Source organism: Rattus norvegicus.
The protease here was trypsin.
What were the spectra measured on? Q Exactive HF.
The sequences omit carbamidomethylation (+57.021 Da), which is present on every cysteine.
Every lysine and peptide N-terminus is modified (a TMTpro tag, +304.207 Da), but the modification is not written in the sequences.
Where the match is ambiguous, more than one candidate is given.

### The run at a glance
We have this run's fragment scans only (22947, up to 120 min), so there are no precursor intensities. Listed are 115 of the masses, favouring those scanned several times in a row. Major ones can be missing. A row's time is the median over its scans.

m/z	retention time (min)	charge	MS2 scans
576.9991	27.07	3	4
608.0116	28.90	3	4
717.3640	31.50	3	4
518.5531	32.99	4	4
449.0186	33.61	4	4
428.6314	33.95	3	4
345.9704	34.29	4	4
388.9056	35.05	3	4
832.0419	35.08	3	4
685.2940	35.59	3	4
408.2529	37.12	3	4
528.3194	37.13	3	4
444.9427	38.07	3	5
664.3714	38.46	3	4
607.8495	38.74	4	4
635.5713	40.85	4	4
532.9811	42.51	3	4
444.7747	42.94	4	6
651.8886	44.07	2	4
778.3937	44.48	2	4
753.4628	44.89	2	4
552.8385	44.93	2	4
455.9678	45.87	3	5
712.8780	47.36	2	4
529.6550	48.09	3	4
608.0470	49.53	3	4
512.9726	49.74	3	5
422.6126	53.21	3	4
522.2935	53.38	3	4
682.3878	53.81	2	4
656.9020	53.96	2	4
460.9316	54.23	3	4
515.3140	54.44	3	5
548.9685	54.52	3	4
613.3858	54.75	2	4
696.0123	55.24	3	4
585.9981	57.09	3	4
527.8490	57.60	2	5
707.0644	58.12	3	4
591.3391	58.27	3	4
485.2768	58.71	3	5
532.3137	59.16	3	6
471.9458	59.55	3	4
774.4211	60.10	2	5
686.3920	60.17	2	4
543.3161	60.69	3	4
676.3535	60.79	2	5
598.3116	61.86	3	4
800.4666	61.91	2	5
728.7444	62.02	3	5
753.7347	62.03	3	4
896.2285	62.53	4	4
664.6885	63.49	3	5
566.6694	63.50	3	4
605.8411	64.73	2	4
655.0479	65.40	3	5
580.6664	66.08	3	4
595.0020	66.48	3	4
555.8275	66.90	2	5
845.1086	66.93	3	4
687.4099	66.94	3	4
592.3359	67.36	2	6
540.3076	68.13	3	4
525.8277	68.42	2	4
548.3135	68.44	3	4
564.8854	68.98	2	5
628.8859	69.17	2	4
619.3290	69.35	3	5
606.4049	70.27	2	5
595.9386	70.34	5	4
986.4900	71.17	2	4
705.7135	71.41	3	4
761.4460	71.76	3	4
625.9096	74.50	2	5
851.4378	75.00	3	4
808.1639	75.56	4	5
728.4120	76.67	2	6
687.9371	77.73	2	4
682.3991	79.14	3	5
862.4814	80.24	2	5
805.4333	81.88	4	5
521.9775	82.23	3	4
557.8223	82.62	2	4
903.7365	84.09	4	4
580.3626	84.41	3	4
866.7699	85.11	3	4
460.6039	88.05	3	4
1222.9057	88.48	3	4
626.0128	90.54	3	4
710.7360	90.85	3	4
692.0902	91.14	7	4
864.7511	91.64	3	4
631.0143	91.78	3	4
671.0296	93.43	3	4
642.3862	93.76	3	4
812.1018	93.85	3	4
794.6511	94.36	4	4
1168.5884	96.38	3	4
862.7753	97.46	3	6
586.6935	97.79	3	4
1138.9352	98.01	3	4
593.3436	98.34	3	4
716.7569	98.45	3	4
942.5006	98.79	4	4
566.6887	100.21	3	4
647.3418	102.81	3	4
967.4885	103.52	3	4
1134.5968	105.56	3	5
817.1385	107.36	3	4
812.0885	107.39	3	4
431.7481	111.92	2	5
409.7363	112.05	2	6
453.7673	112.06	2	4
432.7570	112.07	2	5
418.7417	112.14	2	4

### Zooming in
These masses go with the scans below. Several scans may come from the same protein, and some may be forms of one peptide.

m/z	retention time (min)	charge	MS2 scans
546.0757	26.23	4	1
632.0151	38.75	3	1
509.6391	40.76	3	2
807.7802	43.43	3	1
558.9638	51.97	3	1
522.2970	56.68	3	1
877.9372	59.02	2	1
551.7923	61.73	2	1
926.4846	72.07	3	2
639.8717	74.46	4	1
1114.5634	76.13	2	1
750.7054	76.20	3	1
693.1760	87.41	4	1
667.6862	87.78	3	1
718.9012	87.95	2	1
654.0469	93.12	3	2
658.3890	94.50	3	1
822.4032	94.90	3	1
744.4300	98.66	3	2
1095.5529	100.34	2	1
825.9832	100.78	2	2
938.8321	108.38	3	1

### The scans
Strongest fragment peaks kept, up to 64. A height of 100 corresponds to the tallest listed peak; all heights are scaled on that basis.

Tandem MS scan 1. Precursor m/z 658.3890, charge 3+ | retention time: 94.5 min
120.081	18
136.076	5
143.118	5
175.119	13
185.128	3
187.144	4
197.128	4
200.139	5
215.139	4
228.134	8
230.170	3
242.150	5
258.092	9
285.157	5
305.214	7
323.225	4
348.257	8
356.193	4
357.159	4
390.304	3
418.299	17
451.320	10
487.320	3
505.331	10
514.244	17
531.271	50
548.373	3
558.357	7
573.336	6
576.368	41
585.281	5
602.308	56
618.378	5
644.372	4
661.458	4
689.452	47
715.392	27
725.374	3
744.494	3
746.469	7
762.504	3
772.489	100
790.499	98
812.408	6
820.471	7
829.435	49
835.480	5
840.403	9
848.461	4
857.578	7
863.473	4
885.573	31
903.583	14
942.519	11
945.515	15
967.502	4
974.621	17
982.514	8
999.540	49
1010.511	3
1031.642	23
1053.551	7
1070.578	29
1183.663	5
Plausible peptides:
- ISALTIAGLNIAPCVR [confident, 99%]
Interpreted peaks:
| m/z | ion |
|---|---|
| 175.12 | y1 |
| 185.13 | internal-AL |
| 187.14 | internal-LT-CO |
| 197.13 | internal-LT-H2O |
| 200.14 | internal-LN-CO |
| 215.14 | internal-LT |
| 228.13 | internal-LN |
| 242.15 | internal-IAG |
| 258.09 | internal-PC |
| 285.16 | internal-GLN |
| 305.21 | intact tag |
| 356.19 | internal-AGLN |
| 357.16 | internal-PCV |
| 390.30 | a1 |
| 418.30 | b1 |
| 487.32 | b2-H2O |
| 505.33 | b2 |
| 514.24 | y4-NH3 |
| 531.27 | y4 |
| 548.37 | a3 |
| 558.36 | b3-H2O |
| 576.37 | b3 |
| 585.28 | y5-NH3 |
| 602.31 | y5 |
| 661.46 | a4 |
| 689.45 | b4 |
| 715.39 | y6 |
| 762.50 | a5 |
| 772.49 | b5-H2O |
| 790.50 | b5 |
| 812.41 | y7-NH3 |
| 829.44 | y7 |
| 885.57 | b6-H2O |
| 903.58 | b6 |
| 942.52 | y8 |
| 974.62 | b7 |
| 982.51 | y9-NH3 |
| 999.54 | y9 |
| 1031.64 | b8 |
| 1053.55 | y10-NH3 |
| 1070.58 | y10 |
| 1183.66 | y11 |

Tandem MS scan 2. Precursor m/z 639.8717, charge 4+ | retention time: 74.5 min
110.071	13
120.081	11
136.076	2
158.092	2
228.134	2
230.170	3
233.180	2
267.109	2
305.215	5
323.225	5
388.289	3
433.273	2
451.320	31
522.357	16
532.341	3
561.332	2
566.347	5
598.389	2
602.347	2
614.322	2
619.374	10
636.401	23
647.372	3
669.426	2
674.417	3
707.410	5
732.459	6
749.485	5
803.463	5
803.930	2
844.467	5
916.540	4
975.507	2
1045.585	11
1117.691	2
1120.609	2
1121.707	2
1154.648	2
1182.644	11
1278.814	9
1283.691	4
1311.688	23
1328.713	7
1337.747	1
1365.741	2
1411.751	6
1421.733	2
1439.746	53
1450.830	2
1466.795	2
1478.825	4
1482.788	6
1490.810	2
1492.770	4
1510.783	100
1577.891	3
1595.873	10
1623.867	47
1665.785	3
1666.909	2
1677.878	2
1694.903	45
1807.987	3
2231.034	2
Plausible peptides:
- QQLELEHEQALAILNAK [confident, 99%]
Interpreted peaks:
| m/z | ion |
|---|---|
| 110.07 | imm H |
| 228.13 | internal-LN |
| 267.11 | internal-EH |
| 305.22 | intact tag |
| 433.27 | b1 |
| 451.32 | y1 |
| 522.36 | y2 |
| 561.33 | b2 |
| 619.37 | y3-NH3 |
| 636.40 | y3 |
| 674.42 | b3 |
| 732.46 | y4-NH3 |
| 749.49 | y4 |
| 803.46 | b4 |
| 803.93 | b11-NH3^2 |
| 916.54 | b5 |
| 1045.59 | b6 |
| 1154.65 | a7 |
| 1182.64 | b7 |
| 1283.69 | a8 |
| 1311.69 | b8 |
| 1411.75 | a9 |
| 1421.73 | b9-H2O |
| 1439.75 | b9 |
| 1482.79 | a10 |
| 1492.77 | b10-H2O |
| 1510.78 | b10 |
| 1595.87 | a11 |
| 1623.87 | b11 |
| 1666.91 | a12 |
| 1677.88 | b12-NH3 |
| 1694.90 | b12 |
| 1807.99 | b13 |

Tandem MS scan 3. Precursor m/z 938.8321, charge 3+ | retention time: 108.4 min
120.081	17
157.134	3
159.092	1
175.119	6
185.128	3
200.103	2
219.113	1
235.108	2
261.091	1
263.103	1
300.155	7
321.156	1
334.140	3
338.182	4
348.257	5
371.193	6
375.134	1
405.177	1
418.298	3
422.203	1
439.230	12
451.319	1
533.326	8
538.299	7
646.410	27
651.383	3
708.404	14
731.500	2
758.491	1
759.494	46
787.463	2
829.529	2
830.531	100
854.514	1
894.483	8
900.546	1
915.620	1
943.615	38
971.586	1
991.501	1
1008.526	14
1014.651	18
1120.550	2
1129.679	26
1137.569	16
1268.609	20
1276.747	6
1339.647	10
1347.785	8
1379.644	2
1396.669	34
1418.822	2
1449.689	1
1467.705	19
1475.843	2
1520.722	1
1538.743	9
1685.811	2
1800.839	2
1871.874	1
Plausible peptides:
- IDLIAIADFAAGAMENWGLVTYR [confident, 99%]
Interpreted peaks:
| m/z | ion |
|---|---|
| 120.08 | imm F |
| 157.13 | internal-IA-CO |
| 159.09 | imm W |
| 175.12 | y1 |
| 185.13 | internal-IA |
| 200.10 | internal-AAG |
| 219.11 | internal-FA |
| 235.11 | internal-DF-CO |
| 261.09 | internal-ME |
| 263.10 | internal-DF |
| 300.16 | internal-IAD |
| 321.16 | y2-NH3 |
| 334.14 | internal-ADF |
| 338.18 | y2 |
| 371.19 | internal-AIAD |
| 375.13 | internal-MEN |
| 405.18 | internal-ADFA |
| 418.30 | b1 |
| 422.20 | y3-NH3 |
| 439.23 | y3 |
| 533.33 | b2 |
| 538.30 | y4 |
| 646.41 | b3 |
| 651.38 | y5 |
| 708.40 | y6 |
| 731.50 | a4 |
| 759.49 | b4 |
| 830.53 | b5 |
| 894.48 | y7 |
| 915.62 | a6 |
| 943.62 | b6 |
| 991.50 | y8-NH3 |
| 1008.53 | y8 |
| 1014.65 | b7 |
| 1120.55 | y9-NH3 |
| 1129.68 | b8 |
| 1137.57 | y9 |
| 1268.61 | y10 |
| 1276.75 | b9 |
| 1339.65 | y11 |
| 1347.79 | b10 |
| 1379.64 | y12-NH3 |
| 1396.67 | y12 |
| 1418.82 | b11 |
| 1449.69 | y13-H2O |
| 1467.71 | y13 |
| 1475.84 | b12 |
| 1520.72 | y14-H2O |
| 1538.74 | y14 |
| 1685.81 | y15 |
| 1800.84 | y16 |
| 1871.87 | y17 |

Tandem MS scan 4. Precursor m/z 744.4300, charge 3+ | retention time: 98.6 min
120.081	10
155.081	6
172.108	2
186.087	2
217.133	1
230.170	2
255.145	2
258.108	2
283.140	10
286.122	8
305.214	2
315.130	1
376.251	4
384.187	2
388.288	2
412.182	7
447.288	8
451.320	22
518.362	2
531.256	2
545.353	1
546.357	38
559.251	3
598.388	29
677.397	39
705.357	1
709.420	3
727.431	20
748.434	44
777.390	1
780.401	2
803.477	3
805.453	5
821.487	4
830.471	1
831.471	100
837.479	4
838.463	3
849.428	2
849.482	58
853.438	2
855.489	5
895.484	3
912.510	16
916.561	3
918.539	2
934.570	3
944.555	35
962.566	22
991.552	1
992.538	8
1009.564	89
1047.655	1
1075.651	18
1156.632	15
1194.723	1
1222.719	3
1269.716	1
Plausible peptides:
- AAVMATLLFPGQEFK [confident, 99%]
Interpreted peaks:
| m/z | ion |
|---|---|
| 120.08 | imm F |
| 155.08 | internal-PG |
| 186.09 | internal-GQ |
| 258.11 | internal-QE |
| 283.14 | internal-PGQ |
| 305.21 | intact tag |
| 315.13 | internal-GQE |
| 376.25 | b1 |
| 412.18 | internal-PGQE |
| 447.29 | b2 |
| 451.32 | y1 |
| 518.36 | a3 |
| 546.36 | b3 |
| 559.25 | internal-PGQEF |
| 598.39 | y2 |
| 677.40 | b4 |
| 709.42 | y3-H2O |
| 727.43 | y3 |
| 748.43 | b5 |
| 821.49 | a6 |
| 831.47 | b6-H2O |
| 837.48 | y4-H2O |
| 838.46 | y4-NH3 |
| 849.48 | b6 |
| 855.49 | y4 |
| 895.48 | y5-NH3 |
| 912.51 | y5 |
| 934.57 | a7 |
| 944.56 | b7-H2O |
| 962.57 | b7 |
| 991.55 | y6-H2O |
| 992.54 | y6-NH3 |
| 1009.56 | y6 |
| 1047.66 | a8 |
| 1075.65 | b8 |
| 1156.63 | y7 |
| 1194.72 | a9 |
| 1222.72 | b9 |
| 1269.72 | y8 |

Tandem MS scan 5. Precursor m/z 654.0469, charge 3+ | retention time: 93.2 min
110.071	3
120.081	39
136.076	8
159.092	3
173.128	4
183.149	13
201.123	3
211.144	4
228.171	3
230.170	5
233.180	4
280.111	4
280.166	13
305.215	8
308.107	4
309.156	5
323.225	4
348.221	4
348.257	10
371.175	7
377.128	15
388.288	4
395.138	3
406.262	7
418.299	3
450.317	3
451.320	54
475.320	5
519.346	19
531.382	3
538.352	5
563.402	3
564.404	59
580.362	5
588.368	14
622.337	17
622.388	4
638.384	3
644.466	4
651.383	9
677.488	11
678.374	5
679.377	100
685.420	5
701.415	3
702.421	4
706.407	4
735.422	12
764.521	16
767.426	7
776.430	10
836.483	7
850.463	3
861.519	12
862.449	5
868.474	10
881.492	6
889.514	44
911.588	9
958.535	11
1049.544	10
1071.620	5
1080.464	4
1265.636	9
Plausible peptides:
- TLCPLCFSILK [confident, 99%]
Interpreted peaks:
| m/z | ion |
|---|---|
| 120.08 | imm F |
| 173.13 | internal-SI-CO |
| 183.15 | internal-PL-CO |
| 201.12 | internal-SI |
| 211.14 | internal-PL |
| 280.11 | internal-CF-CO |
| 305.22 | intact tag |
| 308.11 | internal-CF |
| 371.18 | internal-LCP |
| 377.13 | internal-CFS-H2O |
| 395.14 | internal-CFS |
| 406.26 | b1 |
| 451.32 | y1 |
| 519.35 | b2 |
| 564.40 | y2 |
| 651.38 | a3 |
| 677.49 | y3 |
| 679.38 | b3 |
| 764.52 | y4 |
| 776.43 | b4 |
| 861.52 | a5 |
| 889.51 | b5 |
| 911.59 | y5 |
| 1049.54 | b6 |
| 1071.62 | y6 |
| 1265.64 | b8-H2O |

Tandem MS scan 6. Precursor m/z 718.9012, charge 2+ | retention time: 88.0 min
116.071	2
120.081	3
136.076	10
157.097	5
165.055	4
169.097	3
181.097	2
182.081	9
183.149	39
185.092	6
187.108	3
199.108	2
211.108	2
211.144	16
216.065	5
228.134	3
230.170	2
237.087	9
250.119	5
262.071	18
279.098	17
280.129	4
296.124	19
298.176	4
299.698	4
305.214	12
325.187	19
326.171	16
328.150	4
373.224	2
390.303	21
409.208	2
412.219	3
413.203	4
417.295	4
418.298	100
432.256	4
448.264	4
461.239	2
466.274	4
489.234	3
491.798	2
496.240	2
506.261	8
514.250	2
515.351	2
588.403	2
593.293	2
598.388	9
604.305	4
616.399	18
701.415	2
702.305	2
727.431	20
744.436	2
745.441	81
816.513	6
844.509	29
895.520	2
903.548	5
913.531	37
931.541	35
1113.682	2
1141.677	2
Plausible peptides:
- LPTEVSPINY [confident, 99%]
Interpreted peaks:
| m/z | ion |
|---|---|
| 136.08 | imm Y |
| 157.10 | internal-SP-CO |
| 169.10 | internal-VS-H2O |
| 181.10 | internal-PT-H2O |
| 182.08 | y1 |
| 183.15 | internal-PI-CO |
| 185.09 | internal-SP |
| 187.11 | internal-VS |
| 199.11 | internal-PT |
| 211.14 | internal-PI |
| 228.13 | internal-IN |
| 279.10 | y2-NH3 |
| 296.12 | y2 |
| 298.18 | internal-SPI |
| 305.21 | intact tag |
| 325.19 | internal-PIN |
| 328.15 | internal-PTE |
| 390.30 | a1 |
| 409.21 | y3 |
| 412.22 | internal-SPIN |
| 413.20 | internal-EVSP |
| 418.30 | b1 |
| 489.23 | y4-NH3 |
| 506.26 | y4 |
| 514.25 | internal-PTEVS |
| 515.35 | b2 |
| 588.40 | a3 |
| 593.29 | y5 |
| 598.39 | b3-H2O |
| 616.40 | b3 |
| 727.43 | b4-H2O |
| 745.44 | b4 |
| 816.51 | a5 |
| 844.51 | b5 |
| 903.55 | a6 |
| 913.53 | b6-H2O |
| 931.54 | b6 |
| 1113.68 | a8 |
| 1141.68 | b8 |

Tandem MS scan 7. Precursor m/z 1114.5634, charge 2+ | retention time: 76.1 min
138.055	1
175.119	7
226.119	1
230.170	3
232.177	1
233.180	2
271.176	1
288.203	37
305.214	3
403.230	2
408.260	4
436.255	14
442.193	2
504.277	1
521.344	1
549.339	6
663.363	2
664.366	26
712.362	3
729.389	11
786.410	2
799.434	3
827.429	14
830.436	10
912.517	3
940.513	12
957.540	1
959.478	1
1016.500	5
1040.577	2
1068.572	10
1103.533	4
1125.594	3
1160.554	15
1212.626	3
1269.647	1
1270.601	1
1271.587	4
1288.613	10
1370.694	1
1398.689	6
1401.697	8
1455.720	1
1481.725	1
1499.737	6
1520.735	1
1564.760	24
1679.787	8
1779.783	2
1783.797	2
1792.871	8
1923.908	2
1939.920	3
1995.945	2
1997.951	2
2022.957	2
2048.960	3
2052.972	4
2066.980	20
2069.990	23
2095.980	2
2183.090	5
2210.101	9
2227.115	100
Plausible peptides:
- MLDYLQGSGETPQTDIR [confident, 99%]
Interpreted peaks:
| m/z | ion |
|---|---|
| 175.12 | y1 |
| 226.12 | internal-PQ |
| 271.18 | y2-NH3 |
| 288.20 | y2 |
| 305.21 | intact tag |
| 403.23 | y3 |
| 408.26 | a1 |
| 436.26 | b1 |
| 442.19 | internal-PQTD |
| 504.28 | y4 |
| 521.34 | a2 |
| 549.34 | b2 |
| 664.37 | b3 |
| 712.36 | y6-NH3 |
| 729.39 | y6 |
| 799.43 | a4 |
| 827.43 | b4 |
| 830.44 | y7 |
| 912.52 | a5 |
| 940.51 | b5 |
| 959.48 | y8 |
| 1016.50 | y9 |
| 1040.58 | a6 |
| 1068.57 | b6 |
| 1103.53 | y10 |
| 1125.59 | b7 |
| 1160.55 | y11 |
| 1212.63 | b8 |
| 1269.65 | b9 |
| 1270.60 | y12-H2O |
| 1271.59 | y12-NH3 |
| 1288.61 | y12 |
| 1370.69 | a10 |
| 1398.69 | b10 |
| 1401.70 | y13 |
| 1481.73 | b11-H2O |
| 1499.74 | b11 |
| 1564.76 | y14 |
| 1679.79 | y15 |
| 1792.87 | y16 |
| 1923.91 | b15-NH3 |

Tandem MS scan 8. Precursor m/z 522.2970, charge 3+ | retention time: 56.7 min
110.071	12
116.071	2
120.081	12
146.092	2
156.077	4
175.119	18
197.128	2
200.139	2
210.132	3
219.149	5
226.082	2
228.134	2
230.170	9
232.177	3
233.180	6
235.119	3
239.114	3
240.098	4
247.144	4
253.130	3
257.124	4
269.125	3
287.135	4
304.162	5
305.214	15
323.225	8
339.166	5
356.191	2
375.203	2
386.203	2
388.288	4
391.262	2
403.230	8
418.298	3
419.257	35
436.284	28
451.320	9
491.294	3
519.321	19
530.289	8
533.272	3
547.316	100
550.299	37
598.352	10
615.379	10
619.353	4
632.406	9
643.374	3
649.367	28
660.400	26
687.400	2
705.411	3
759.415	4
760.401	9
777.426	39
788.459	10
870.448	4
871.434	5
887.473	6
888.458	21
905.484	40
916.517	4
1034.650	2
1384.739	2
Plausible peptides:
- NQIQQVFVER [confident, 99%]
Interpreted peaks:
| m/z | ion |
|---|---|
| 120.08 | imm F |
| 175.12 | y1 |
| 200.14 | internal-QV-CO |
| 219.15 | internal-VF-CO |
| 228.13 | internal-QV |
| 247.14 | internal-VF |
| 257.12 | internal-QQ |
| 287.14 | y2-NH3 |
| 304.16 | y2 |
| 305.21 | intact tag |
| 356.19 | internal-QQV |
| 375.20 | internal-QVF |
| 386.20 | y3-NH3 |
| 391.26 | a1 |
| 403.23 | y3 |
| 419.26 | b1 |
| 519.32 | a2 |
| 530.29 | b2-NH3 |
| 533.27 | y4-NH3 |
| 547.32 | b2 |
| 550.30 | y4 |
| 632.41 | a3 |
| 643.37 | b3-NH3 |
| 649.37 | y5 |
| 660.40 | b3 |
| 759.42 | y6-H2O |
| 760.40 | y6-NH3 |
| 777.43 | y6 |
| 788.46 | b4 |
| 887.47 | y7-H2O |
| 888.46 | y7-NH3 |
| 905.48 | y7 |
| 916.52 | b5 |

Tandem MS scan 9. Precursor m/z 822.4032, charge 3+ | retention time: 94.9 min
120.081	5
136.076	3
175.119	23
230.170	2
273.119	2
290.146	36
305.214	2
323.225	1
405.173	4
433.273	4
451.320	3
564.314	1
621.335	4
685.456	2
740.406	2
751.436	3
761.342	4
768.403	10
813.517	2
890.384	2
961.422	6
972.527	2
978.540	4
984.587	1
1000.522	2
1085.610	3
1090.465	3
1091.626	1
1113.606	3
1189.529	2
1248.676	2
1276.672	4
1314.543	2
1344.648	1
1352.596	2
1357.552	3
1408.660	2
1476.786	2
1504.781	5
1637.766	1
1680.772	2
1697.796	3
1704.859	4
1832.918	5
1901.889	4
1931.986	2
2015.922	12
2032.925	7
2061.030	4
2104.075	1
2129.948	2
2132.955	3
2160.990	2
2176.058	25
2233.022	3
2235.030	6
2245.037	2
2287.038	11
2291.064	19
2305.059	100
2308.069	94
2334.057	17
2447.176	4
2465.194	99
Plausible peptides: unassigned

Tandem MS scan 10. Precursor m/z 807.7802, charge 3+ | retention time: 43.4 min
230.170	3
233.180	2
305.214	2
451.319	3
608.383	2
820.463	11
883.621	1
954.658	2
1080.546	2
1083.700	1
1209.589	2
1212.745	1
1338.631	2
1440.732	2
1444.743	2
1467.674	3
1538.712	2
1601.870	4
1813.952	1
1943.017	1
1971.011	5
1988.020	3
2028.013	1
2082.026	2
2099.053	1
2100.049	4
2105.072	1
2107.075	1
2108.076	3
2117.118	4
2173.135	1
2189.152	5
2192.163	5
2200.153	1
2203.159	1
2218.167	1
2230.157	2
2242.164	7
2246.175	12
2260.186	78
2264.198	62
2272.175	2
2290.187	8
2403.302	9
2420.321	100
Plausible peptides:
- FRPDMEEEEAKK [probable, 90%]
Interpreted peaks:
| m/z | ion |
|---|---|
| 305.21 | intact tag |
| 451.32 | y1 |
| 608.38 | b2 |
| 820.46 | b4 |
| 883.62 | y2 |
| 954.66 | y3 |
| 1080.55 | b6 |
| 1083.70 | y4 |
| 1209.59 | b7 |
| 1212.75 | y5 |
| 1338.63 | b8 |
| 1467.67 | b9 |
| 1538.71 | b10 |
| 1601.87 | y8 |
| 1813.95 | y10 |
| 1943.02 | a11 |
| 1971.01 | b11 |

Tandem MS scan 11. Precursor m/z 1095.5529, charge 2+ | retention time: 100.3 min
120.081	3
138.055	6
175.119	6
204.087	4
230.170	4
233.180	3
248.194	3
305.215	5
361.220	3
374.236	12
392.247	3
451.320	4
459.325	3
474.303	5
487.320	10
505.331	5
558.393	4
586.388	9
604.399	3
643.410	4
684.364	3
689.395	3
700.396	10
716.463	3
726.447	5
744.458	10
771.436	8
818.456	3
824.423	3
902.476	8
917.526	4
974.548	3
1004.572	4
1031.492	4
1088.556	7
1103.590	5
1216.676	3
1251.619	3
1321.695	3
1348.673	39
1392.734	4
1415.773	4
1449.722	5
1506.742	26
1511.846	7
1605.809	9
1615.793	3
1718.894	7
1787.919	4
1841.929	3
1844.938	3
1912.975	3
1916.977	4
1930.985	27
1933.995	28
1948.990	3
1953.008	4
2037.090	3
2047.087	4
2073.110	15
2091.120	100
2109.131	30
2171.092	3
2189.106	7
Plausible peptides:
- S[+79.9663]LVGTPYWMAPEVISR [confident, 98%]
Interpreted peaks:
| m/z | ion |
|---|---|
| 175.12 | y1 |
| 305.22 | intact tag |
| 474.30 | y4 |
| 487.32 | b2-H3PO4 |
| 586.39 | b3-H3PO4 |
| 643.41 | b4-H3PO4 |
| 684.36 | b3 |
| 700.40 | y6 |
| 744.46 | b5-H3PO4 |
| 771.44 | y7 |
| 824.42 | b5-H2O |
| 902.48 | y8 |
| 1004.57 | b7-H3PO4 |
| 1088.56 | y9 |
| 1251.62 | y10 |
| 1321.70 | b9-H3PO4 |
| 1348.67 | y11 |
| 1392.73 | b10-H3PO4 |
| 1449.72 | y12 |
| 1506.74 | y13 |
| 1605.81 | y14 |
| 1718.89 | y15 |

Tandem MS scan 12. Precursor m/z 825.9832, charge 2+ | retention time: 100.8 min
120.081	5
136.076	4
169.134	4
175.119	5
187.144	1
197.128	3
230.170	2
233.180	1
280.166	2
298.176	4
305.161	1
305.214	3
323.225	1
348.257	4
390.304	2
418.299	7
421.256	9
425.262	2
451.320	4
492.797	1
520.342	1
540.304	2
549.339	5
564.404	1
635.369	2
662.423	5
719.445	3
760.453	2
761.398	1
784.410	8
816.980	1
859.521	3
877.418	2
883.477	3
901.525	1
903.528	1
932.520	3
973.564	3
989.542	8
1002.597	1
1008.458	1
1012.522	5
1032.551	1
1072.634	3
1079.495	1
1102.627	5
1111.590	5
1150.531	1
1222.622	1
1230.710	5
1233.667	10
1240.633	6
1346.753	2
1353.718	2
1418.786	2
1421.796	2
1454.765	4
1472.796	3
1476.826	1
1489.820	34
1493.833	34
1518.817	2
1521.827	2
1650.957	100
Plausible peptides:
- LMLGPSVLDVFR [confident, 99%]
Interpreted peaks:
| m/z | ion |
|---|---|
| 120.08 | imm F |
| 175.12 | y1 |
| 305.16 | y2-NH3 |
| 305.21 | intact tag |
| 390.30 | a1 |
| 418.30 | b1 |
| 421.26 | y3 |
| 549.34 | b2 |
| 662.42 | b3 |
| 719.45 | b4 |
| 816.98 | precursor-H2O^2 |
| 903.53 | b6 |
| 932.52 | y8 |
| 989.54 | y9 |
| 1002.60 | b7 |
| 1102.63 | y10 |
| 1230.71 | b9 |
| 1233.67 | y11 |
| 1650.96 | precursor |

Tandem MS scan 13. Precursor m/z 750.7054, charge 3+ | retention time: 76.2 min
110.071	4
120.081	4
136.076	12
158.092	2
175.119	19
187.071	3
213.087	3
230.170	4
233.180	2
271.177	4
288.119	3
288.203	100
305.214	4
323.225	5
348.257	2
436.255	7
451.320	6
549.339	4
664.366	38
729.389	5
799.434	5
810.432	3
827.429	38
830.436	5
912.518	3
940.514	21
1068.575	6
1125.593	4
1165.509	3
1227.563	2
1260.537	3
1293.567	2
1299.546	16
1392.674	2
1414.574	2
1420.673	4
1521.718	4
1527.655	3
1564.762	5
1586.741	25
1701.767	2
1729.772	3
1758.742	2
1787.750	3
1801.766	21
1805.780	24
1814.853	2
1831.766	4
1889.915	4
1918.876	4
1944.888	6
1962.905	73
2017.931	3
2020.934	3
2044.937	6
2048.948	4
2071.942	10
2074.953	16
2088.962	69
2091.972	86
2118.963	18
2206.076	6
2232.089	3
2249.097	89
Compared with scan 7, this peptide measures about 21.98 Da heavier. The peaks in common include that scan's b4, b5, b6, b7, y1, y2, y6 and y7. Moved by the same mass: scan 7's b10 to 1420.67, b11 to 1521.72, y14 to 1586.74, y15 to 1701.77, y16 to 1814.85.
Plausible peptides:
- MLDYLQGSGETPQTDIR, carrying a sodium ion in place of a proton (+21.982 Da) at an undetermined site [probable, 90%]
Interpreted peaks:
| m/z | ion |
|---|---|
| 136.08 | imm Y |
| 158.09 | y1-NH3 |
| 175.12 | y1 |
| 271.18 | y2-NH3 |
| 288.20 | y2 |
| 305.21 | intact tag |
| 436.26 | b1 |
| 549.34 | b2 |
| 664.37 | b3 |
| 729.39 | y6 |
| 799.43 | a4 |
| 827.43 | b4 |
| 830.44 | y7 |
| 912.52 | a5 |
| 940.51 | b5 |
| 1068.58 | b6 |
| 1125.59 | b7 |
| 1165.51 | y11-NH3 |
| 1293.57 | y12-NH3 |
| 1392.67 | a10 |
| 1420.67 | b10 |
| 1521.72 | b11 |
| 1586.74 | y14 |
| 1701.77 | y15 |
| 1814.85 | y16 |
| 1944.89 | b15-H2O |
| 1962.91 | b15 |

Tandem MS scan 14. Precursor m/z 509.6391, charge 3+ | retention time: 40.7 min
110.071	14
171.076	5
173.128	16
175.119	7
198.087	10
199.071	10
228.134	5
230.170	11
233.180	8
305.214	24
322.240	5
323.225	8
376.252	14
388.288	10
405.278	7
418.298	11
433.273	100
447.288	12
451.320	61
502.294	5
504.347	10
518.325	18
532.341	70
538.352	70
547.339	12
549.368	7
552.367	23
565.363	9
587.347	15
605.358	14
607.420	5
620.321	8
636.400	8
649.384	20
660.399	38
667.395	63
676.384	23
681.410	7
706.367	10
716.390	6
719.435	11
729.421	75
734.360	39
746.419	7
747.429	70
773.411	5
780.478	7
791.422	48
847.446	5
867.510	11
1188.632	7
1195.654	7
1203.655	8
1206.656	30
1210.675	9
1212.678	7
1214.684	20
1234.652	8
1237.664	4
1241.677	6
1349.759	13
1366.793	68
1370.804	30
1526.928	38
Plausible peptides:
- QVQSIESK [confident, 99%]
Interpreted peaks:
| m/z | ion |
|---|---|
| 228.13 | internal-VQ |
| 305.21 | intact tag |
| 405.28 | a1 |
| 433.27 | b1 |
| 451.32 | y1 |
| 504.35 | a2 |
| 532.34 | b2 |
| 538.35 | y2 |
| 649.38 | y3-H2O |
| 660.40 | b3 |
| 667.40 | y3 |
| 719.44 | a4 |
| 729.42 | b4-H2O |
| 747.43 | b4 |
| 780.48 | y4 |
| 867.51 | y5 |

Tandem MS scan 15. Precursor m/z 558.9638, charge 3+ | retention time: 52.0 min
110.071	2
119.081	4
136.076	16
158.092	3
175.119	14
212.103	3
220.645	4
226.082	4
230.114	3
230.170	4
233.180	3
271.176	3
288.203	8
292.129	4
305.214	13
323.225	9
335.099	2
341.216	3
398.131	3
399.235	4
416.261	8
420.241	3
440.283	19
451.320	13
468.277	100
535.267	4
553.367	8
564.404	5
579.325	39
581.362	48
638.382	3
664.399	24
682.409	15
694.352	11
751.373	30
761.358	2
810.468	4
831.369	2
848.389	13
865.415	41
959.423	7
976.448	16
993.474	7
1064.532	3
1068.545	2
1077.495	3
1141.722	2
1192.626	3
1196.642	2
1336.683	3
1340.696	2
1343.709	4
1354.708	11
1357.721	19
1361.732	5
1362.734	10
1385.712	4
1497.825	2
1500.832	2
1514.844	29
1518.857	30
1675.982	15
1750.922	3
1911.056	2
Plausible peptides:
- YITQNGDYQLR [confident, 99%]
Interpreted peaks:
| m/z | ion |
|---|---|
| 136.08 | imm Y |
| 158.09 | y1-NH3 |
| 175.12 | y1 |
| 212.10 | internal-TQ-H2O |
| 230.11 | internal-TQ |
| 271.18 | y2-NH3 |
| 288.20 | y2 |
| 292.13 | internal-YQ |
| 305.21 | intact tag |
| 399.24 | y3-NH3 |
| 416.26 | y3 |
| 440.28 | a1 |
| 468.28 | b1 |
| 553.37 | a2 |
| 579.33 | y4 |
| 581.36 | b2 |
| 664.40 | b3-H2O |
| 682.41 | b3 |
| 694.35 | y5 |
| 751.37 | y6 |
| 810.47 | b4 |
| 848.39 | y7-NH3 |
| 865.42 | y7 |
| 976.45 | y8-NH3 |
| 993.47 | y8 |
| 1077.50 | y9-NH3 |

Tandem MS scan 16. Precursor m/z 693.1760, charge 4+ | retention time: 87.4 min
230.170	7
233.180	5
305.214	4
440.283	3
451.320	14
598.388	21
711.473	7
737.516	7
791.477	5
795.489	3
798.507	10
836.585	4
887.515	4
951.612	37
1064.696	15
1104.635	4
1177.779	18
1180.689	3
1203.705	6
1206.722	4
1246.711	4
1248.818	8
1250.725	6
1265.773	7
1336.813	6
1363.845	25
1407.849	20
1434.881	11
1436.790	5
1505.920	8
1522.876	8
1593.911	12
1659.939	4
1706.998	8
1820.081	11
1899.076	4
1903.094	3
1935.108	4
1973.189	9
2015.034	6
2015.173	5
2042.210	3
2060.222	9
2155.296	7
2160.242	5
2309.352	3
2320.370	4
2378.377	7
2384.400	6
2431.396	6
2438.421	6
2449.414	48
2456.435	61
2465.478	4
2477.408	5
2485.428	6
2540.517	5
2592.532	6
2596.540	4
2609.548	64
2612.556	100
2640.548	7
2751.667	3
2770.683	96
Plausible peptides: no confident match

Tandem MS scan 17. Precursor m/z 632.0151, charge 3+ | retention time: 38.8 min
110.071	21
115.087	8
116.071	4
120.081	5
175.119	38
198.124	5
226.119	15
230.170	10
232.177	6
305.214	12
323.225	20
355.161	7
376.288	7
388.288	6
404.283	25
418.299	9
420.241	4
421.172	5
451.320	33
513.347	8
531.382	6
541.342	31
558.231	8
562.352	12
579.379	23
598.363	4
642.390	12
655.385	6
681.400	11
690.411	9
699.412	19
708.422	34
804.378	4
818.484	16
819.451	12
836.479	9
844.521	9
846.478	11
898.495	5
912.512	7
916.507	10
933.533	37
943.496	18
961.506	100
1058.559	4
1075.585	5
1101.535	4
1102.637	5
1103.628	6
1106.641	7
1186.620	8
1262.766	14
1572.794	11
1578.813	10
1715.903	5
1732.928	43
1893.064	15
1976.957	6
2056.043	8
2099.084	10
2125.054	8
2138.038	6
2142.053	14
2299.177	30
Plausible peptides:
- VHTGFDPQEQK [confident, 99%]
Interpreted peaks:
| m/z | ion |
|---|---|
| 110.07 | imm H |
| 120.08 | imm F |
| 198.12 | internal-PQ-CO |
| 226.12 | internal-PQ |
| 305.21 | intact tag |
| 355.16 | internal-PQE |
| 376.29 | a1 |
| 404.28 | b1 |
| 421.17 | internal-TGFD |
| 451.32 | y1 |
| 513.35 | a2 |
| 541.34 | b2 |
| 562.35 | y2-NH3 |
| 579.38 | y2 |
| 642.39 | b3 |
| 681.40 | b4-H2O |
| 690.41 | y3-H2O |
| 699.41 | b4 |
| 708.42 | y3 |
| 818.48 | a5 |
| 819.45 | y4-NH3 |
| 836.48 | y4 |
| 846.48 | b5 |
| 916.51 | y5-NH3 |
| 933.53 | y5 |
| 943.50 | b6-H2O |
| 961.51 | b6 |
| 1058.56 | b7 |
| 1186.62 | b8 |

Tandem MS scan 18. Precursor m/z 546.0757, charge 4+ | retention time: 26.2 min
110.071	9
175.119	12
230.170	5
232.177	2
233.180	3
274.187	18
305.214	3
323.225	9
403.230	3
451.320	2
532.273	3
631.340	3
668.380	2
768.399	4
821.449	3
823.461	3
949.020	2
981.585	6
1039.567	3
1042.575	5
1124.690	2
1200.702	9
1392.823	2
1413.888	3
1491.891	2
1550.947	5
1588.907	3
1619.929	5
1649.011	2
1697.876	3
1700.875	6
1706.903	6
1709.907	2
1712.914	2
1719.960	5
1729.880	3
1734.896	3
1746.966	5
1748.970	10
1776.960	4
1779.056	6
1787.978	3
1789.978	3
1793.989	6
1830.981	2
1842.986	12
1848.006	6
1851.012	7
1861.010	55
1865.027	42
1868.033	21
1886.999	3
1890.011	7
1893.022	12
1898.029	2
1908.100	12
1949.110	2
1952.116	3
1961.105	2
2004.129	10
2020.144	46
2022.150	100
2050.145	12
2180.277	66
Plausible peptides:
- EKDKHVEEVR [probable, 90%]
Interpreted peaks:
| m/z | ion |
|---|---|
| 110.07 | imm H |
| 175.12 | y1 |
| 274.19 | y2 |
| 305.21 | intact tag |
| 403.23 | y3 |
| 532.27 | y4 |
| 631.34 | y5 |
| 768.40 | y6 |
| 981.59 | b3 |
| 1200.70 | y7 |
| 1413.89 | b4 |
| 1550.95 | b5 |
| 1779.06 | b7 |
| 1908.10 | b8 |

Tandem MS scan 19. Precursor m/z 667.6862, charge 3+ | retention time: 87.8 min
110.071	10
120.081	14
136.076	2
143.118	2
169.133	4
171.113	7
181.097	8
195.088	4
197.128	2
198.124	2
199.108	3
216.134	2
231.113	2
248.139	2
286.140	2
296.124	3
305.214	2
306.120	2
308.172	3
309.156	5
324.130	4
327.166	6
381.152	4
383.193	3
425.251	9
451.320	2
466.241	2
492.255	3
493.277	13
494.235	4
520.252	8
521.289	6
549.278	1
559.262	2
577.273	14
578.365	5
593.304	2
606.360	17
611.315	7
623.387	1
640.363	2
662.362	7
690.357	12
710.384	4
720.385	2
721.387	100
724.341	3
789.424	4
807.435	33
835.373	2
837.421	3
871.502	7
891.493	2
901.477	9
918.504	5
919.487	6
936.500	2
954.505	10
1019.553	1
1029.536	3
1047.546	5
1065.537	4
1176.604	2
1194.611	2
Plausible peptides:
- MGLDPTQFPVGEHGIV [confident, 99%]
Interpreted peaks:
| m/z | ion |
|---|---|
| 110.07 | imm H |
| 120.08 | imm F |
| 143.12 | internal-GL-CO |
| 169.13 | internal-PV-CO |
| 171.11 | internal-GL |
| 181.10 | internal-PT-H2O |
| 195.09 | internal-HG |
| 197.13 | internal-PV |
| 199.11 | internal-PT |
| 286.14 | internal-GLD |
| 305.21 | intact tag |
| 306.12 | internal-GEH-H2O |
| 308.17 | internal-HGI |
| 309.16 | internal-PTQ-H2O |
| 324.13 | internal-GEH |
| 327.17 | internal-PTQ |
| 381.15 | internal-GEHG |
| 383.19 | internal-GLDP |
| 425.25 | y4 |
| 493.28 | b2 |
| 520.25 | internal-PVGEH |
| 577.27 | internal-PVGEHG |
| 578.37 | a3 |
| 593.30 | y6-H2O |
| 606.36 | b3 |
| 611.32 | y6 |
| 710.38 | y7 |
| 721.39 | b4 |
| 789.42 | y8-H2O |
| 807.44 | y8 |
| 891.49 | a6 |
| 901.48 | b6-H2O |
| 919.49 | b6 |
| 936.50 | y9-H2O |
| 954.51 | y9 |
| 1019.55 | a7 |
| 1029.54 | b7-H2O |
| 1047.55 | b7 |
| 1065.54 | y10-NH3 |
| 1176.60 | b8-H2O |
| 1194.61 | b8 |

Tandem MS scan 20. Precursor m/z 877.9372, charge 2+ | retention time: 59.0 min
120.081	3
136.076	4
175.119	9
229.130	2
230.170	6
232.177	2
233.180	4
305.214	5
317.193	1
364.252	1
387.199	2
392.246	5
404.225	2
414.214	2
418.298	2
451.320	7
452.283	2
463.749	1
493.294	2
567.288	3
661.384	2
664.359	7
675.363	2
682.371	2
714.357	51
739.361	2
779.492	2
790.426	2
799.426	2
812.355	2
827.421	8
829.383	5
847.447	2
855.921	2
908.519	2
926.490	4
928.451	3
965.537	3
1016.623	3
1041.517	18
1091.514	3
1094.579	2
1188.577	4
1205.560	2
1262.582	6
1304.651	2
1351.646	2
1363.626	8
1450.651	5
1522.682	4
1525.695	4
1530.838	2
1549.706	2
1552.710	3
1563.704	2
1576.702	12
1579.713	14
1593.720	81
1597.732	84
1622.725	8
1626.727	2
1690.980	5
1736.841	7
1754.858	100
Plausible peptides:
- STGNYVDFYSAAR [confident, 99%]
Interpreted peaks:
| m/z | ion |
|---|---|
| 120.08 | imm F |
| 136.08 | imm Y |
| 175.12 | y1 |
| 229.13 | y2-NH3 |
| 305.21 | intact tag |
| 317.19 | y3 |
| 364.25 | a1 |
| 387.20 | y4-NH3 |
| 392.25 | b1 |
| 404.23 | y4 |
| 493.29 | b2 |
| 567.29 | y5 |
| 664.36 | b4 |
| 714.36 | y6 |
| 799.43 | a5 |
| 812.36 | y7-NH3 |
| 827.42 | b5 |
| 829.38 | y7 |
| 926.49 | b6 |
| 928.45 | y8 |
| 1041.52 | b7 |
| 1091.51 | y9 |
| 1188.58 | b8 |
| 1205.56 | y10 |
| 1262.58 | y11 |
| 1351.65 | b9 |
| 1363.63 | y12 |
| 1754.86 | precursor |

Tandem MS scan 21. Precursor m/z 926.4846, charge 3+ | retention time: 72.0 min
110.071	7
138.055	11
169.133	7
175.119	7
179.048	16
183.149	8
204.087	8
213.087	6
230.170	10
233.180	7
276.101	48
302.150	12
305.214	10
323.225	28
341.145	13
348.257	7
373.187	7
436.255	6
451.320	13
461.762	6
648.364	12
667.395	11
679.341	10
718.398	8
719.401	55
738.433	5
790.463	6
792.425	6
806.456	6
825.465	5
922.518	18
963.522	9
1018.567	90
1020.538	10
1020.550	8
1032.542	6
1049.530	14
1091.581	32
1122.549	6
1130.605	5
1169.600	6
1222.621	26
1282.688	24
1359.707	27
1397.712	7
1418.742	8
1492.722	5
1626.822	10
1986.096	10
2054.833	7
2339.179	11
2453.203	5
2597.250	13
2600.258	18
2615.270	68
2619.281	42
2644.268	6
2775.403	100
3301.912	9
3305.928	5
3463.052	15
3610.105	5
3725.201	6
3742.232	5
Plausible peptides:
- QSGAAPFGAMPVPDQPPSASEK [confident, 99%]
Interpreted peaks:
| m/z | ion |
|---|---|
| 302.15 | internal-PFG |
| 305.21 | intact tag |
| 341.15 | internal-PDQ |
| 373.19 | internal-APFG |
| 451.32 | y1 |
| 461.76 | y6^2 |
| 648.36 | b4 |
| 667.40 | y3 |
| 719.40 | b5 |
| 738.43 | y4 |
| 825.47 | y5 |
| 922.52 | y6 |
| 963.52 | b7 |
| 1020.54 | b8 |
| 1091.58 | b9 |
| 1130.61 | y8-NH3 |
| 1222.62 | b10 |
| 1359.71 | y10 |
| 1418.74 | b12 |

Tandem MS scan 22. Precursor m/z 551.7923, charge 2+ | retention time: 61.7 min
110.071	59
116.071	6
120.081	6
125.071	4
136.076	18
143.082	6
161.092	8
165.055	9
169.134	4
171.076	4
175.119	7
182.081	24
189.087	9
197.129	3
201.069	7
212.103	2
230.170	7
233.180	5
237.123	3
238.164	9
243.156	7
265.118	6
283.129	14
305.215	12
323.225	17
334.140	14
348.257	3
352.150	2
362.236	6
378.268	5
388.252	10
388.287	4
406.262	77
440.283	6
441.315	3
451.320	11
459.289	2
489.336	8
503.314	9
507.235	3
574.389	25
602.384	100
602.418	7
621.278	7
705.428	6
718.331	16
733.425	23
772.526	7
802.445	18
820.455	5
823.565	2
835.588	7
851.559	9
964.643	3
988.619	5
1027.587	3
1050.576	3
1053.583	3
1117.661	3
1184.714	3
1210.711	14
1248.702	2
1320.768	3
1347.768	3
Plausible peptides:
- TPVMSTY [confident, 99%]
Interpreted peaks:
| m/z | ion |
|---|---|
| 136.08 | imm Y |
| 161.09 | internal-ST-CO |
| 169.13 | internal-PV-CO |
| 171.08 | internal-ST-H2O |
| 182.08 | y1 |
| 189.09 | internal-ST |
| 197.13 | internal-PV |
| 265.12 | y2-H2O |
| 283.13 | y2 |
| 305.22 | intact tag |
| 352.15 | y3-H2O |
| 378.27 | a1 |
| 406.26 | b1 |
| 503.31 | b2 |
| 574.39 | a3 |
| 602.38 | b3 |
| 705.43 | a4 |
| 733.43 | b4 |
| 802.45 | b5-H2O |
| 820.46 | b5 |

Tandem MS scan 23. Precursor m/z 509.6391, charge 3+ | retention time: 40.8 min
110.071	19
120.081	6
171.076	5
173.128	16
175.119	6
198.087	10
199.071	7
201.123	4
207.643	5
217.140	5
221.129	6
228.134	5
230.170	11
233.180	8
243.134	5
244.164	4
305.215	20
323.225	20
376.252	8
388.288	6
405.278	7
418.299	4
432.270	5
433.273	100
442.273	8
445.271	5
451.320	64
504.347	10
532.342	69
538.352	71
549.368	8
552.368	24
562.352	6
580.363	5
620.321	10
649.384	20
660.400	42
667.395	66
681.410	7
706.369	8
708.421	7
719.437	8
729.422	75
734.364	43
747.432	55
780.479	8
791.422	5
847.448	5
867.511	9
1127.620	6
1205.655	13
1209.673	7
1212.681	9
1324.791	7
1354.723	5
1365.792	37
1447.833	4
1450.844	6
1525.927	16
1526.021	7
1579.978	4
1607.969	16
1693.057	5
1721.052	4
Same precursor as scan 14 and at about the same time. The peaks in common include that scan's b2, b3, b4, y1, y2, y3, y4 and y5.
Plausible peptides:
- QVQSIESK [confident, 99%]
Interpreted peaks:
| m/z | ion |
|---|---|
| 173.13 | internal-SI-CO |
| 201.12 | internal-SI |
| 228.13 | internal-VQ |
| 243.13 | internal-IE |
| 305.22 | intact tag |
| 405.28 | a1 |
| 433.27 | b1 |
| 451.32 | y1 |
| 504.35 | a2 |
| 532.34 | b2 |
| 538.35 | y2 |
| 649.38 | y3-H2O |
| 660.40 | b3 |
| 667.40 | y3 |
| 719.44 | a4 |
| 729.42 | b4-H2O |
| 747.43 | b4 |
| 780.48 | y4 |
| 867.51 | y5 |

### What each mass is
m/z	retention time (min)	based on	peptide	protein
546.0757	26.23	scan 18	EKDKHVEEVR	Stmn1
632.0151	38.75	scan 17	VHTGFDPQEQK	Pak5
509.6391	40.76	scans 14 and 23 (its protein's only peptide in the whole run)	QVQSIESK	Kcnq5 (rests on one peptide)
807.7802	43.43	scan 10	FRPDMEEEEAKK	Psmb7
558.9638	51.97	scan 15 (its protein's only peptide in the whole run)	YITQNGDYQLR	Ap1m1 (rests on one peptide)
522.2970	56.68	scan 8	NQIQQVFVER	Mast3
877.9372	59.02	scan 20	STGNYVDFYSAAR	Ctnnd2
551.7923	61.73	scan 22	TPVMSTY	Npepps
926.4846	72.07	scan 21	QSGAAPFGAMPVPDQPPSASEK	Ctnnd2
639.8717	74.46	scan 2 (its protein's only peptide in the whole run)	QQLELEHEQALAILNAK	Rimbp2 (rests on one peptide)
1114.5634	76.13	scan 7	MLDYLQGSGETPQTDIR	Ganab
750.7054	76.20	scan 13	MLDYLQGSGETPQTDIR and a sodium ion in place of a proton (+21.982 Da), position not fixed by the fragments	Ganab
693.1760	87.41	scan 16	unlabelled	-
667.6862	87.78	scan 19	MGLDPTQFPVGEHGIV	Apip
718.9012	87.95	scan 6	LPTEVSPINY	Npepps
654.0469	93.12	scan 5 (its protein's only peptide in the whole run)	TLCPLCFSILK	Adnp (rests on one peptide)
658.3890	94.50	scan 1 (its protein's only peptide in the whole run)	ISALTIAGLNIAPCVR	Myrip (rests on one peptide)
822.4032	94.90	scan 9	unlabelled	-
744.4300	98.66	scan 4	AAVMATLLFPGQEFK	Apip
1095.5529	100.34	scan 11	S[+79.9663]LVGTPYWMAPEVISR	Pak5
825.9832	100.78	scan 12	LMLGPSVLDVFR	Ganab
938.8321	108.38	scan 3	IDLIAIADFAAGAMENWGLVTYR	Npepps

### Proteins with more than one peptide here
- Scans 3, 6 and 22: 3 peptides of Aminopeptidase (Npepps, F1M9V7). These scans cover residues 55-64, 239-245 and 306-328 of its 920 residues.
- Scans 4 and 19: 2 peptides of Methylthioribulose-1-phosphate dehydratase (Apip, D3ZUI1). These scans cover residues 119-133 and 226-241 of its 241 residues.
- Scans 7, 12 and 13: 2 peptides of Glucosidase II alpha subunit (Ganab, D3ZAN3). These scans cover residues 360-376 and 388-399 of its 966 residues.
- Scans 11 and 17: 2 peptides of Serine/threonine-protein kinase PAK 5 (Pak5, D4A280). These scans cover residues 21-31 and 601-616 of its 718 residues.
- Scans 20 and 21: 2 peptides of Catenin delta 2 (Ctnnd2, F1M787). These scans cover residues 6-27 and 1215-1227 of its 1247 residues.